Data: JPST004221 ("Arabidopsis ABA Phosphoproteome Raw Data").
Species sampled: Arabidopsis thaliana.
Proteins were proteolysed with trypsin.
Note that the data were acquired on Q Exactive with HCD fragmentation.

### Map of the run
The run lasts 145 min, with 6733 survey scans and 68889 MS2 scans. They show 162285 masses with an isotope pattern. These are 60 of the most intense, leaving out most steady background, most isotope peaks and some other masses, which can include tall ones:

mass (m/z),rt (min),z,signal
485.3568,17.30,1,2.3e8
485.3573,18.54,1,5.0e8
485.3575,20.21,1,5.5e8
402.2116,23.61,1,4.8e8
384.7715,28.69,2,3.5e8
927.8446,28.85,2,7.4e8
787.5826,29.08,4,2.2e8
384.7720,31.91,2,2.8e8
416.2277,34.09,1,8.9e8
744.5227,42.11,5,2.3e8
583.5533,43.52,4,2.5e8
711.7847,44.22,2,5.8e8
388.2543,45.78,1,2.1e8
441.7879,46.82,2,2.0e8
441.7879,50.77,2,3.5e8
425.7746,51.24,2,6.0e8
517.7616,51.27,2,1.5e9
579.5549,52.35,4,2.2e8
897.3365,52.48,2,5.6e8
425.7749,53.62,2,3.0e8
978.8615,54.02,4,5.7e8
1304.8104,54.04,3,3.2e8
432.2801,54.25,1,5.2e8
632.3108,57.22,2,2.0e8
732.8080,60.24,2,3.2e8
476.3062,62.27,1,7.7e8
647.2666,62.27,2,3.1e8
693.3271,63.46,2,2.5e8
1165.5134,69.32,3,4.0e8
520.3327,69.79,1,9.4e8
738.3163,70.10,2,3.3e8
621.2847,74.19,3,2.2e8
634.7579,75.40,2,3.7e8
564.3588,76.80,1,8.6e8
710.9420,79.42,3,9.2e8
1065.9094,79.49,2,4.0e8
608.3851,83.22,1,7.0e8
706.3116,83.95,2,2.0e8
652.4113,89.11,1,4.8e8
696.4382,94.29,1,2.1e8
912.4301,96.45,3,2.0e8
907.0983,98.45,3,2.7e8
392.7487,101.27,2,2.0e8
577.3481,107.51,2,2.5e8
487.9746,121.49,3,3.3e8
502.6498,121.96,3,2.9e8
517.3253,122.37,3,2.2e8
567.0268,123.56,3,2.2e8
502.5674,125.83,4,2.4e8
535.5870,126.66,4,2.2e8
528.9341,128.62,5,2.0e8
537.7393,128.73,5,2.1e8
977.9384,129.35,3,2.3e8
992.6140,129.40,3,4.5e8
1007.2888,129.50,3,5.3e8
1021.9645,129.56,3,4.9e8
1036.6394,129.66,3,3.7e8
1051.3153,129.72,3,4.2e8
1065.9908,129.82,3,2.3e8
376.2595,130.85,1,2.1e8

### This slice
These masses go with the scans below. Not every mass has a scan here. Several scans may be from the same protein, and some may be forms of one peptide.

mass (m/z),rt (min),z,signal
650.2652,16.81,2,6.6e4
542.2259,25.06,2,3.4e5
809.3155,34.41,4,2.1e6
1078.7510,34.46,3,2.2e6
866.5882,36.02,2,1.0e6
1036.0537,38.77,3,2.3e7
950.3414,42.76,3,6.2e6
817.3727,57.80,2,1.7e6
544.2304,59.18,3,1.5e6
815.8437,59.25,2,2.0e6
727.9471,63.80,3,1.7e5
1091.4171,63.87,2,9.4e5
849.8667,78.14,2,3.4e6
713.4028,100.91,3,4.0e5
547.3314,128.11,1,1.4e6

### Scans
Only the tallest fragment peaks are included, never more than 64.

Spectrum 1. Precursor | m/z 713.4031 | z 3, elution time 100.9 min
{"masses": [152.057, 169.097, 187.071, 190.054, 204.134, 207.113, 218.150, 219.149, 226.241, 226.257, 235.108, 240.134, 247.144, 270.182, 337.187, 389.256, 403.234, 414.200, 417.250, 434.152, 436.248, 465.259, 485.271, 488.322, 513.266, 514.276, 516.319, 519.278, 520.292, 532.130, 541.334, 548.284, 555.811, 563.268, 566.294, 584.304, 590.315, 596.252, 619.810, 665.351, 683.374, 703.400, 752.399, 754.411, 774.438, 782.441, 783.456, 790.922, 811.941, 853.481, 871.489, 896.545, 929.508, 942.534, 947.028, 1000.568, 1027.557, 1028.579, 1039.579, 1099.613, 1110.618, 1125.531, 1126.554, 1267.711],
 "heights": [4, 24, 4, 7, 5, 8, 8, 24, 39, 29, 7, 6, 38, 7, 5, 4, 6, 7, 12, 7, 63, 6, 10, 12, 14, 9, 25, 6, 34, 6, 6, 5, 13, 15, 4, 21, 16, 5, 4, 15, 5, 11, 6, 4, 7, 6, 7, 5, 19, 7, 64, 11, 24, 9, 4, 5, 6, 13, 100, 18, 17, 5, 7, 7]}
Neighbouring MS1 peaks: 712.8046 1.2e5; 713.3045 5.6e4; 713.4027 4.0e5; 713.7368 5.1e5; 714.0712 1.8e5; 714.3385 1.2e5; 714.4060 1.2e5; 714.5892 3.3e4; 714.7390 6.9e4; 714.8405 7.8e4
Interpreted peaks:
y2 218.150
y5 519.278
y6 590.315
y7 703.400
y8 774.438
y9 871.489
y9++ 436.248
y10 942.534
y11 1039.579
y11++ 520.292
y12 1110.618
y12++ 555.811
y18++ 811.941
b2 247.144
b4 403.234
b5 516.319
b10 929.508
b11 1028.579
b12 1099.613
b14 1267.711
y9-H2O 853.481
y17-H2O++ 754.411
a2 219.149
a5 488.322
internal-AP 169.097
internal-APA 240.134
internal-VGL 270.182
internal-APAP 337.187
internal-PTTGG 414.200
internal-FVGL 417.250
internal-PTTGGV 513.266
Proposed peptide: VFVGLPTTGGVAPAPAIAATEAK
Conf.: 99%

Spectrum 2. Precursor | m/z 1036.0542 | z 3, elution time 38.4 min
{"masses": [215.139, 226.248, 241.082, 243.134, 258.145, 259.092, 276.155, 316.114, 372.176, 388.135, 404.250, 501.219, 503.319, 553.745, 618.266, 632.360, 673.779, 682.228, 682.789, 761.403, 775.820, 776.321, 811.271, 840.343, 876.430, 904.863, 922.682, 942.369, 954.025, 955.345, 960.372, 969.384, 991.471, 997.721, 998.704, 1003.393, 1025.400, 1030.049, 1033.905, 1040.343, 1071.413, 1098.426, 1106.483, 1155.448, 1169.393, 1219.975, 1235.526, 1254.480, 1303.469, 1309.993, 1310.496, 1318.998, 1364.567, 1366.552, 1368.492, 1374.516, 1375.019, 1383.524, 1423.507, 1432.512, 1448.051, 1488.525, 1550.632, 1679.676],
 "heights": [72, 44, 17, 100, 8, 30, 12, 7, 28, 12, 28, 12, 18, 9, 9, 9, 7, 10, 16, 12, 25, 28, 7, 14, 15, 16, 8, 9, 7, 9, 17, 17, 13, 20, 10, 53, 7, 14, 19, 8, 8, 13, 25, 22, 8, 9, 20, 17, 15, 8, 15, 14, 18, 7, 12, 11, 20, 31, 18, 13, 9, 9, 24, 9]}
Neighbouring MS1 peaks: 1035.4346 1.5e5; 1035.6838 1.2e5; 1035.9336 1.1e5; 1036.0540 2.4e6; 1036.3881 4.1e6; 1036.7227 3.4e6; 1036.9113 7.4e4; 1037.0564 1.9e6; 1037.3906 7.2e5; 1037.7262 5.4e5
Interpreted peaks:
y2 276.155
y3 404.250
y4 503.319
y5 632.360
y6 761.403
y7 876.430
y9 1106.483
y9++ 553.745
y10 1235.526
y10++ 618.266
y11 1364.567
y11++ 682.789
y13 1550.632
y13++ 775.820
y14 1679.676
y14++ 840.343
y15++ 904.863
y16++ 969.384
y17++ 1033.905
y18++ 1098.426
y19++ 1155.448
y20++ 1219.975
y21++ 1303.469
y23++ 1432.512
y23+++ 955.345
b2 243.134
b3 372.176
b4 501.219
b8 1040.343
b9 1169.393
y2-H2O 258.145
y11-H2O++ 673.779
y16-H2O++ 960.372
y17-NH3++ 1025.400
y21-H3PO4++ 1254.480
y22-H3PO4++ 1318.998
y23-H3PO4++ 1383.524
y23-H2O++ 1423.507
y24-H3PO4++ 1448.051
y24-NH3++ 1488.525
b8-H3PO4 942.369
b9-H3PO4 1071.413
a2 215.139
p-H3PO4+++ 1003.393
p-H2O+++ 1030.049
internal-EE-H2O 241.082
internal-EE 259.092
internal-EEG 316.114
internal-EEE 388.135
y13++ isotope 776.321
Proposed peptide: IEEES[Phospho]ENEEEEEGEEEDDDEEVKEK
Conf.: 99%

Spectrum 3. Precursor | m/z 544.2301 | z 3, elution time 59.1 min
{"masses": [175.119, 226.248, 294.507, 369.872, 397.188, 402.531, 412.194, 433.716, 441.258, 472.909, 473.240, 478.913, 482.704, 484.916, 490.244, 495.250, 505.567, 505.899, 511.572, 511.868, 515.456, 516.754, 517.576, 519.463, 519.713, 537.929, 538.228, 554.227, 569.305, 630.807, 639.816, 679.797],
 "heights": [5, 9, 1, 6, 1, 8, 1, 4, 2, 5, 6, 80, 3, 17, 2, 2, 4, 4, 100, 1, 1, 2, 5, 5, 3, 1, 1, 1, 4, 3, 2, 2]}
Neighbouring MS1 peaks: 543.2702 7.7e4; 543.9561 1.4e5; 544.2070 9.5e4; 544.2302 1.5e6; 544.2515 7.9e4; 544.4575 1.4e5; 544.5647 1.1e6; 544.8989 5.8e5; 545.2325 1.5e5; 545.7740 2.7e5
Interpreted peaks:
y1 175.119
y6++ 412.194
y7++ 490.244
y9+++ 402.531
b7++ 482.704
y5-H3PO4 569.305
y7-H3PO4++ 441.258
b5-H3PO4 554.227
b7-H3PO4++ 433.716
b11-H3PO4++ 679.797
p-H3PO4+++ 511.572
p-H2O+++ 538.228
Proposed peptide: [Gln->pyro-Glu]-QFS[Phospho]PERRPS[Phospho]LDR
Conf.: 90%

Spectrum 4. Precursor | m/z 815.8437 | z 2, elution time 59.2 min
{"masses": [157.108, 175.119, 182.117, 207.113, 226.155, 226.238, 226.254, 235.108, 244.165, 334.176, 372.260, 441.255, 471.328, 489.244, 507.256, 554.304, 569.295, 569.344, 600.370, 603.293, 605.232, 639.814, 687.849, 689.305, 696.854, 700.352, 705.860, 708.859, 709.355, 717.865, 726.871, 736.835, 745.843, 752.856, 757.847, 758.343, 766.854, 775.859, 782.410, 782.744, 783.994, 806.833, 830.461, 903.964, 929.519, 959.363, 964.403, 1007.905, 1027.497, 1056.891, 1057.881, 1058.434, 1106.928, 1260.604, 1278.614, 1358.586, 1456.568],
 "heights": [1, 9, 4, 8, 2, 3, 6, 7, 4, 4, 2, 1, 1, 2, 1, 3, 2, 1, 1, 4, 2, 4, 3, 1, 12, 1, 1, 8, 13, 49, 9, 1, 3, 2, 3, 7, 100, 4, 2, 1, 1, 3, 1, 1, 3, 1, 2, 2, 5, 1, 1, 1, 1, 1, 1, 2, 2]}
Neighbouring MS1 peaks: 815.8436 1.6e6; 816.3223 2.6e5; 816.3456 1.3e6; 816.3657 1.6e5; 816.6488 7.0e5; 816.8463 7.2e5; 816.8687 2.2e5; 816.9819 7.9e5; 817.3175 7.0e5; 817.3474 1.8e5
Interpreted peaks:
y1 175.119
y9++ 603.293
b7 964.403
b11 1456.568
y1-H2O 157.108
y5-H3PO4 569.295
y7-H3PO4++ 441.255
y9-H3PO4++ 554.304
b11-H3PO4 1358.586
p-H3PO4++ 766.854
p-H2O++ 806.833
Proposed peptide: [Gln->pyro-Glu]-QFS[Phospho]PERRPS[Phospho]LDR
Conf.: 90%

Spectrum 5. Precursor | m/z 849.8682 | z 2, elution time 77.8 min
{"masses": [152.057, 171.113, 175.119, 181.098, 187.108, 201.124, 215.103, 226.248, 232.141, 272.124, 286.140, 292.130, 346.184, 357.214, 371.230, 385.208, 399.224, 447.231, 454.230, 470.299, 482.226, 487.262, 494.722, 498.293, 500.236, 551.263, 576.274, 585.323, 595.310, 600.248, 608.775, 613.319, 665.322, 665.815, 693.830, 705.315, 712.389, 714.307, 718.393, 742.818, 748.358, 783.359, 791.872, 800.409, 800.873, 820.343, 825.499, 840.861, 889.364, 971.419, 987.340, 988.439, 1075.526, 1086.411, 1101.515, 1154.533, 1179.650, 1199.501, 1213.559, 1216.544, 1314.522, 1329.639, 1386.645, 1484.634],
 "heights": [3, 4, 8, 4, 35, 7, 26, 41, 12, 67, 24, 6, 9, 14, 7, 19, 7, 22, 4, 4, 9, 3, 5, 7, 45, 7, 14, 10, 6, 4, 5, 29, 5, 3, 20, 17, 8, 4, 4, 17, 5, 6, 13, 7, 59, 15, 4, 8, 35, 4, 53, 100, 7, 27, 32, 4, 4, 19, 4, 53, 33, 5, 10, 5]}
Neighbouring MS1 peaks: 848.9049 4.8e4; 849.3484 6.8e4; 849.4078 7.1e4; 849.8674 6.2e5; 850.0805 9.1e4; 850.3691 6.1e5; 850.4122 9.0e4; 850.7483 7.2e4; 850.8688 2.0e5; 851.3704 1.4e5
Interpreted peaks:
y1 175.119
y2 232.141
y3 346.184
y4 447.231
y5 576.274
y6 705.315
y7 820.343
y8 987.340
y9 1086.411
y10 1199.501
y10++ 600.248
y11 1314.522
y12++ 714.307
y13 1484.634
y13++ 742.818
b2 215.103
b3 272.124
b4 385.208
b5 500.236
b6 613.319
b7 712.389
y8-H3PO4 889.364
y9-H3PO4 988.439
y9-H3PO4++ 494.722
y10-H3PO4 1101.515
y10-H3PO4++ 551.263
y11-H3PO4 1216.544
y11-H3PO4++ 608.775
y12-H3PO4 1329.639
y12-H3PO4++ 665.322
y13-H3PO4 1386.645
y13-H3PO4++ 693.830
b5-H2O 482.226
b6-H2O 595.310
a2 187.108
a4 357.214
a6 585.323
p-H3PO4++ 800.873
p-H2O++ 840.861
internal-GL 171.113
internal-GLD 286.140
internal-GLDI 399.224
Proposed peptide: DVGLDIVS[Phospho]DEETNGR
Conf.: 99%

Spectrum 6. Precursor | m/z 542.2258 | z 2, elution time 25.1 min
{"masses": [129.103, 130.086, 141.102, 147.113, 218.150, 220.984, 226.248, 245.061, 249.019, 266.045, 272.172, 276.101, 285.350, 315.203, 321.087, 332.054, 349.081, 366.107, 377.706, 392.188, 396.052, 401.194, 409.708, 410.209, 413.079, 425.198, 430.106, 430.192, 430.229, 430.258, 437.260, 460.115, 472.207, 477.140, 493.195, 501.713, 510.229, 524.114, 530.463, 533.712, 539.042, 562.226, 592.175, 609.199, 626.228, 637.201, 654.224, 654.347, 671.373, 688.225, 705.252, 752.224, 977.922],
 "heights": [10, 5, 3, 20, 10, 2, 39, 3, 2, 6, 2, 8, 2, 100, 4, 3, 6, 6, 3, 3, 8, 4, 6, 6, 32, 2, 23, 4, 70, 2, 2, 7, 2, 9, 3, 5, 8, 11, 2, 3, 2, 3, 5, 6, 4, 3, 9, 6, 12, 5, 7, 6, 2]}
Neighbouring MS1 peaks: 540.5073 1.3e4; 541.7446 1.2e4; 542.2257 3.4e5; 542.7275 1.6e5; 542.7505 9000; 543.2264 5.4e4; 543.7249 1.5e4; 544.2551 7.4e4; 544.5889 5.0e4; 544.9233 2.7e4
Interpreted peaks:
y1 147.113
y2 218.150
y3 315.203
y4 430.229
y6 671.373
y7++ 409.708
b2 266.045
b3 413.079
b5 654.224
y1-H2O 129.103
y1-NH3 130.086
y6-NH3 654.347
y7-CH4SO++ 377.706
y7-NH3++ 401.194
b2-NH3 249.019
b3-CH4SO 349.081
b3-NH3 396.052
b4-CH4SO 477.140
b4-NH3 524.114
b5-NH3 637.201
b6-CH4SO 705.252
b6-NH3 752.224
a5 626.228
p-CH4SO++ 510.229
p-NH3++ 533.712
internal-M[Oxidation]Q 276.101
y7++ isotope 410.209
Proposed peptide: C[Trioxidation]NM[Oxidation]QIDPAK
Conf.: 85%

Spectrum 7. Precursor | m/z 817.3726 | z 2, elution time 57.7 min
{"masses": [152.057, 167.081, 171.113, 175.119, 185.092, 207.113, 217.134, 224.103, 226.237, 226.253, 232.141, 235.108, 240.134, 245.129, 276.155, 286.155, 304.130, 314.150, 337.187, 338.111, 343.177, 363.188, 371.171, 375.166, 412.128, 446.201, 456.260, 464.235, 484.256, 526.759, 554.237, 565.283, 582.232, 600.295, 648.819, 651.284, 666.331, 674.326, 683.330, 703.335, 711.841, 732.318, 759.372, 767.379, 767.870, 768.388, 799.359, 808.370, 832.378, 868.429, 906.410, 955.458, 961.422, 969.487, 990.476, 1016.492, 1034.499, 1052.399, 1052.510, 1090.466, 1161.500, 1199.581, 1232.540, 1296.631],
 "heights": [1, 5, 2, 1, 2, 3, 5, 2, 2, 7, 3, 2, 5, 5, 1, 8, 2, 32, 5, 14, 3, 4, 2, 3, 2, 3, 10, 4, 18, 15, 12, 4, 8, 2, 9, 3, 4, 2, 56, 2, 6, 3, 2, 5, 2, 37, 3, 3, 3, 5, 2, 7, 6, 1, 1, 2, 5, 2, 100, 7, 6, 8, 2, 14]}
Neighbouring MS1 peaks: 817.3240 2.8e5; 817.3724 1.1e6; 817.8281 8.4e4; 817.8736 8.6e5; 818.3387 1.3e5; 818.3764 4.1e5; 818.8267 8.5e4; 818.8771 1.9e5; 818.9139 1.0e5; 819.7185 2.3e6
Interpreted peaks:
y2 276.155
y3 363.188
y4 464.235
y5 565.283
y6 666.331
y7 767.379
y8 868.429
y9 955.458
y10 1052.510
y10++ 526.759
y11 1199.581
y11++ 600.295
y12 1296.631
y12++ 648.819
y13++ 732.318
b2 171.113
b3 338.111
b5 582.232
y10-H2O 1034.499
y13-H3PO4++ 683.330
y14-H3PO4++ 711.841
b3-H3PO4 240.134
b4-H3PO4 337.187
b5-H3PO4 484.256
a5 554.237
p-H3PO4++ 768.388
p-H2O++ 808.370
internal-PS-H2O 167.081
internal-PS 185.092
internal-PF-CO 217.134
internal-PF 245.129
internal-S[Phospho]PF 412.128
Proposed peptide: LGS[Phospho]PFPSTTTTTSEK
Conf.: 99%

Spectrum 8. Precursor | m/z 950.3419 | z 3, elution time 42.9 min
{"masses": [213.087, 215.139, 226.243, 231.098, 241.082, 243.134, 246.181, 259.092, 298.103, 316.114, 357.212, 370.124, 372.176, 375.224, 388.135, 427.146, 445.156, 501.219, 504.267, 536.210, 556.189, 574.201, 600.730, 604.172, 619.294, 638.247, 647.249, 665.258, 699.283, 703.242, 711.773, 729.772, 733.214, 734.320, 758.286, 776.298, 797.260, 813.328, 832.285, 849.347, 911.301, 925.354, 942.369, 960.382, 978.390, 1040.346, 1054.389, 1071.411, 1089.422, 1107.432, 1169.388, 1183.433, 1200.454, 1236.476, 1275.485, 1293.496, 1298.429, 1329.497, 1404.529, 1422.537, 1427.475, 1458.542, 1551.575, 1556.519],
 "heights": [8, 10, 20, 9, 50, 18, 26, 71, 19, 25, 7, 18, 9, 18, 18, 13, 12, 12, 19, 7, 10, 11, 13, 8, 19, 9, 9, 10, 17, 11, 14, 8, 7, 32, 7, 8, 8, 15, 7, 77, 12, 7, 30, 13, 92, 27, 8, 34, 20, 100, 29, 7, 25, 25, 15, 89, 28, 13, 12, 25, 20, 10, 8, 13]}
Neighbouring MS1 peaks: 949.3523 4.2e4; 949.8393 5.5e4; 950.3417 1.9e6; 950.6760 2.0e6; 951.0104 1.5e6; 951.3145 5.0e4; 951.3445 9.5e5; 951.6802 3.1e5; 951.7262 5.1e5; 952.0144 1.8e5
Relative to scan 2, this peptide measures about 257.14 Da lighter. Shared peaks include scan 2's b2, b3, b4, b8 and b9. Shifted by that mass: scan 2's y4 to 246.181 (y2 here), y5 to 375.224 (y3 here), y6 to 504.267 (y4 here), y7 to 619.294 (y5 here), y9 to 849.347 (y7 here).
Interpreted peaks:
y2 246.181
y3 375.224
y4 504.267
y5 619.294
y6 734.320
y7 849.347
y8 978.390
y9 1107.432
y10 1236.476
y11 1293.496
y11++ 647.249
y12 1422.537
y12++ 711.773
y13 1551.575
y13++ 776.298
b2 243.134
b3 372.176
b4 501.219
b6 797.260
b7 911.301
b8 1040.346
b9 1169.388
b10 1298.429
b11 1427.475
b12 1556.519
y3-H2O 357.212
y8-H2O 960.382
y9-H2O 1089.422
y11-H2O 1275.485
y11-H2O++ 638.247
y12-H2O 1404.529
b6-H3PO4 699.283
b7-H3PO4 813.328
b8-H3PO4 942.369
b9-H3PO4 1071.411
b10-H3PO4 1200.454
b11-H3PO4 1329.497
b12-H3PO4 1458.542
a2 215.139
internal-EE-CO 231.098
internal-EE-H2O 241.082
internal-EE 259.092
internal-EEG-H2O 298.103
internal-EEG 316.114
internal-EEE-H2O 370.124
internal-EEE 388.135
internal-EEEG 445.156
Proposed peptide: IEEES[Phospho]ENEEEEEGEEEDDDEEVK
Conf.: 99%

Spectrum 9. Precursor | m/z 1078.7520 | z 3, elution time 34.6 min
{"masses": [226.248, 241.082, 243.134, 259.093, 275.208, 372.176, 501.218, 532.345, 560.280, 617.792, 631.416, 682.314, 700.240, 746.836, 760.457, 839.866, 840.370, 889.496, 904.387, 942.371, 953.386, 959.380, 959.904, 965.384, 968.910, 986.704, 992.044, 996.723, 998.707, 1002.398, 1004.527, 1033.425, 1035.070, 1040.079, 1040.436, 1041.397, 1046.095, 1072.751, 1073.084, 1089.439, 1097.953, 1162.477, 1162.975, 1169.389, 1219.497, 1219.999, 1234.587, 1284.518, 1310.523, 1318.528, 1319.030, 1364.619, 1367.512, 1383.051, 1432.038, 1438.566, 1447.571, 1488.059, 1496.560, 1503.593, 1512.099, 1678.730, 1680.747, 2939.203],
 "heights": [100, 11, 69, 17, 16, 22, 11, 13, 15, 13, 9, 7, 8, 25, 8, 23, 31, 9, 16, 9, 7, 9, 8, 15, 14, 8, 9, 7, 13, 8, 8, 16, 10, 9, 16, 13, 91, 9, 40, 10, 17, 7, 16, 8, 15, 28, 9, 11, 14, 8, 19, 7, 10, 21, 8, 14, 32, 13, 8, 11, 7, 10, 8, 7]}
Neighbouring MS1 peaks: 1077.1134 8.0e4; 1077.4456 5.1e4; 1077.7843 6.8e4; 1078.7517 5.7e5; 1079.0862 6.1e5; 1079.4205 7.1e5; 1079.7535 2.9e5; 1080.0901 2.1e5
Compared with scan 2, the neutral mass is about 128.09 Da heavier. Recurring here: scan 2's b2, b3, b4 and b9. Moved by the same mass: scan 2's y3 to 532.345 (y4 here), y4 to 631.416 (y5 here), y5 to 760.457 (y6 here), y6 to 889.496 (y7 here), y7 to 1004.527 (y8 here).
Interpreted peaks:
y2 275.208
y4 532.345
y5 631.416
y6 760.457
y7 889.496
y8 1004.527
y9++ 560.280
y10 1234.587
y10++ 617.792
y11++ 682.314
y12++ 746.836
y14 1678.730
y14++ 839.866
y15++ 904.387
y16++ 968.910
y17++ 1033.425
y18++ 1097.953
y19++ 1162.477
y20++ 1219.497
y22++ 1367.512
y23++ 1432.038
y24++ 1496.560
b2 243.134
b3 372.176
b4 501.218
b9 1169.389
y16-H2O++ 959.904
y18-NH3++ 1089.439
y22-H3PO4++ 1318.528
y23-H3PO4++ 1383.051
y24-H3PO4++ 1447.571
y24-NH3++ 1488.059
y25-H3PO4++ 1512.099
b8-H3PO4 942.371
p-H3PO4+++ 1046.095
p-H2O+++ 1072.751
p-NH3+++ 1073.084
internal-EE-H2O 241.082
internal-EE 259.093
y14++ isotope 840.370
y19++ isotope 1162.975
y20++ isotope 1219.999
y22-H3PO4++ isotope 1319.030
Proposed peptide: IEEES[Phospho]ENEEEEEGEEEDDDEEVKEKK
Conf.: 99%

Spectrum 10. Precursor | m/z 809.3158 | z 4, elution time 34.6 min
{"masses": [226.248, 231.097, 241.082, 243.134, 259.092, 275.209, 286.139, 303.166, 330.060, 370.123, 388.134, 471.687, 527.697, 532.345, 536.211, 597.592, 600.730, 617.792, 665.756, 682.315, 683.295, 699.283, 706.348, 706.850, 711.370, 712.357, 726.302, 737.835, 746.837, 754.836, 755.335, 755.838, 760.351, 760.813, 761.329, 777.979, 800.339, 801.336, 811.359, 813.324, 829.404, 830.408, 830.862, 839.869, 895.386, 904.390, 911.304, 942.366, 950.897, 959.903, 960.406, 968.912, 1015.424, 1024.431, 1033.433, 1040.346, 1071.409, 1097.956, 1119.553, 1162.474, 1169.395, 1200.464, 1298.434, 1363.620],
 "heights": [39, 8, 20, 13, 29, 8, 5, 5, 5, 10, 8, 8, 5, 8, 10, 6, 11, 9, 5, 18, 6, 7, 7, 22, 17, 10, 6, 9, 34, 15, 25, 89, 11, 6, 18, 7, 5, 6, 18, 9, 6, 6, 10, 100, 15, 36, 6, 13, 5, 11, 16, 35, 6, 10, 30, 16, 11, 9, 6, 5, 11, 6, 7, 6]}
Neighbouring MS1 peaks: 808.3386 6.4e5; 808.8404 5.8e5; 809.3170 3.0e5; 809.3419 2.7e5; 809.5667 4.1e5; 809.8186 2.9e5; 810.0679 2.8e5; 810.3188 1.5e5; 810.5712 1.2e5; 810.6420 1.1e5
Same neutral mass as scan 9, at another charge and at about the same time. Shared peaks include that scan's y11++, y12++, y14++, y15++, y16++, y17++, y18++ and y19++.
Interpreted peaks:
y2 275.209
y4 532.345
y9 1119.553
y10++ 617.792
y11 1363.620
y11++ 682.315
y12++ 746.837
y13++ 811.359
y14++ 839.869
y15++ 904.390
y16++ 968.912
y17++ 1033.433
y18++ 1097.956
y19++ 1162.474
b2 243.134
b7 911.304
b8 1040.346
b9 1169.395
b10 1298.434
y12-H2O++ 737.835
y14-H2O++ 830.862
y15-H2O++ 895.386
y16-H2O++ 959.903
y16-NH3++ 960.406
y17-H2O++ 1024.431
b6-H3PO4 699.283
b8-H3PO4 942.366
b9-H3PO4 1071.409
b10-H3PO4 1200.464
internal-EE-CO 231.097
internal-EE-H2O 241.082
internal-EE 259.092
internal-EEE-H2O 370.123
internal-EEE 388.134
Proposed peptide: IEEES[Phospho]ENEEEEEGEEEDDDEEVKEKK
Conf.: 99%

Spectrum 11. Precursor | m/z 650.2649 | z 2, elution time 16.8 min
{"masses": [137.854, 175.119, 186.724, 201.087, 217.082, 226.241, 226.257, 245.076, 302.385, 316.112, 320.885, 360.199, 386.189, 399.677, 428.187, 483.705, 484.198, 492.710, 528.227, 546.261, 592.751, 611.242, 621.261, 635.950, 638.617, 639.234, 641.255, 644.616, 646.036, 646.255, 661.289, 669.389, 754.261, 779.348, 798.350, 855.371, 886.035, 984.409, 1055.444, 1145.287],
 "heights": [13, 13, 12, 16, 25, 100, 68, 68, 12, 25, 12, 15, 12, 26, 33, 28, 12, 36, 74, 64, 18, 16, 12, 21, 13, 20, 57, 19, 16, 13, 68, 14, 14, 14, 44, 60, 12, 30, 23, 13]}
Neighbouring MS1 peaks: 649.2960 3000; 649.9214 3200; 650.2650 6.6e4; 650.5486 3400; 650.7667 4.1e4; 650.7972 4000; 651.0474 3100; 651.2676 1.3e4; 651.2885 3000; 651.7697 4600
Interpreted peaks:
y1 175.119
y4 360.199
y6 546.261
y7 661.289
y8 798.350
y8++ 399.677
y9 855.371
y9++ 428.187
y10 984.409
y10++ 492.710
y11 1055.444
y11++ 528.227
y12++ 592.751
b2 245.076
b3 316.112
b6 639.234
b7 754.261
y10-H2O++ 483.705
y10-NH3++ 484.198
a2 217.082
a6 611.242
p-H2O++ 641.255
internal-EA 201.087
Proposed peptide: DEAEGHDGEAGGR
Conf.: 99%

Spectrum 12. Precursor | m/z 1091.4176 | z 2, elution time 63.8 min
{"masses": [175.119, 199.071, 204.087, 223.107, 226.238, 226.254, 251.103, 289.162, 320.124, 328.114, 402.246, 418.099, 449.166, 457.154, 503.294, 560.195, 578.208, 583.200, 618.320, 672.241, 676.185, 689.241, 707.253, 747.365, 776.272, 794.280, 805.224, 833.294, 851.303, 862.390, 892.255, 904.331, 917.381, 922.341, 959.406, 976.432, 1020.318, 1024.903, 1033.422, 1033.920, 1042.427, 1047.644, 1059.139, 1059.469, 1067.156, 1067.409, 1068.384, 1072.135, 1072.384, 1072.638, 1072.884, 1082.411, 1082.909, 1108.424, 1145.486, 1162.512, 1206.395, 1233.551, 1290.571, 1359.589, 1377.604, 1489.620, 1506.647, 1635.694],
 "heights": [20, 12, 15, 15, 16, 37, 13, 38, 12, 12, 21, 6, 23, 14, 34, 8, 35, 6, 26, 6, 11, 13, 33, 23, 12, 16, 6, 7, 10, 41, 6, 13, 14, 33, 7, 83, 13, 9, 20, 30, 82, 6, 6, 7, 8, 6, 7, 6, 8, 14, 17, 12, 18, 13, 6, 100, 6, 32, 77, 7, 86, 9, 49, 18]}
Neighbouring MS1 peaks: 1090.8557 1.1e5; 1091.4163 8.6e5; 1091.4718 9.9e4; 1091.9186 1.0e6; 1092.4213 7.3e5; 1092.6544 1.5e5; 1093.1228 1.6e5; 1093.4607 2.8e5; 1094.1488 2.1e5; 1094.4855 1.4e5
Interpreted peaks:
y1 175.119
y2 289.162
y3 402.246
y4 503.294
y5 618.320
y6 747.365
y7 862.390
y8 976.432
y9 1162.512
y10 1233.551
y11 1290.571
y12 1377.604
y13 1506.647
y14 1635.694
b2 251.103
b3 418.099
b5 676.185
b6 805.224
b7 892.255
b9 1020.318
b10 1206.395
y8-NH3 959.406
y9-NH3 1145.486
y12-H2O 1359.589
y13-NH3 1489.620
y16-H3PO4++ 917.381
b3-H3PO4 320.124
b4-H3PO4 449.166
b5-H3PO4 578.208
b6-H3PO4 707.253
b7-H3PO4 794.280
b8-H3PO4 851.303
b9-H3PO4 922.341
b10-H3PO4 1108.424
a2 223.107
p-H3PO4++ 1042.427
p-H2O++ 1082.411
p-NH3++ 1082.909
Proposed peptide: SYS[Phospho]EEESGAWNDEDTINR
Conf.: 99%

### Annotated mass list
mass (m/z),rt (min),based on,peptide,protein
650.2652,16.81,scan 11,DEAEGHDGEAGGR,At5g13850
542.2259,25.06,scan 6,C[Trioxidation]NM[Oxidation]QIDPAK,MPT3
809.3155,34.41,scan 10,IEEES[Phospho]ENEEEEEGEEEDDDEEVKEKK,TPLATE
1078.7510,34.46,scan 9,IEEES[Phospho]ENEEEEEGEEEDDDEEVKEKK,TPLATE
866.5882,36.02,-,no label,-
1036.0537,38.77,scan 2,IEEES[Phospho]ENEEEEEGEEEDDDEEVKEK,TPLATE
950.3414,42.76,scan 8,IEEES[Phospho]ENEEEEEGEEEDDDEEVK,TPLATE
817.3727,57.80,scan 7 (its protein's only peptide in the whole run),LGS[Phospho]PFPSTTTTTSEK,MBD4 (rests on one peptide)
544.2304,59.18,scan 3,[Gln->pyro-Glu]-QFS[Phospho]PERRPS[Phospho]LDR,At3g21810
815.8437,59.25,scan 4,[Gln->pyro-Glu]-QFS[Phospho]PERRPS[Phospho]LDR,At3g21810
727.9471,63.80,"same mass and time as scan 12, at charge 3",SYS[Phospho]EEESGAWNDEDTINR,At3g21810
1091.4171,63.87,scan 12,SYS[Phospho]EEESGAWNDEDTINR,At3g21810
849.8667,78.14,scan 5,DVGLDIVS[Phospho]DEETNGR,At3g21810
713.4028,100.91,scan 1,VFVGLPTTGGVAPAPAIAATEAK,MPT3
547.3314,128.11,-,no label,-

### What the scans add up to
- Scans 1 and 6: 2 peptides of Mitochondrial phosphate carrier protein 3, mitochondrial (MPT3, Q9FMU6). These scans cover residues 104-112 and 352-374 of its 375 residues.
- Scans 2, 8, 9 and 10: 3 peptides of Protein TPLATE (TPLATE, F4J8D3). These scans cover residues 1096-1121 of its 1176 residues.
- Scans 3, 4, 5 and 12: 3 peptides of Zinc finger CCCH domain-containing protein 40 (At3g21810, Q93XW7). These scans cover residues 72-83, 252-266 and 330-347 of its 437 residues.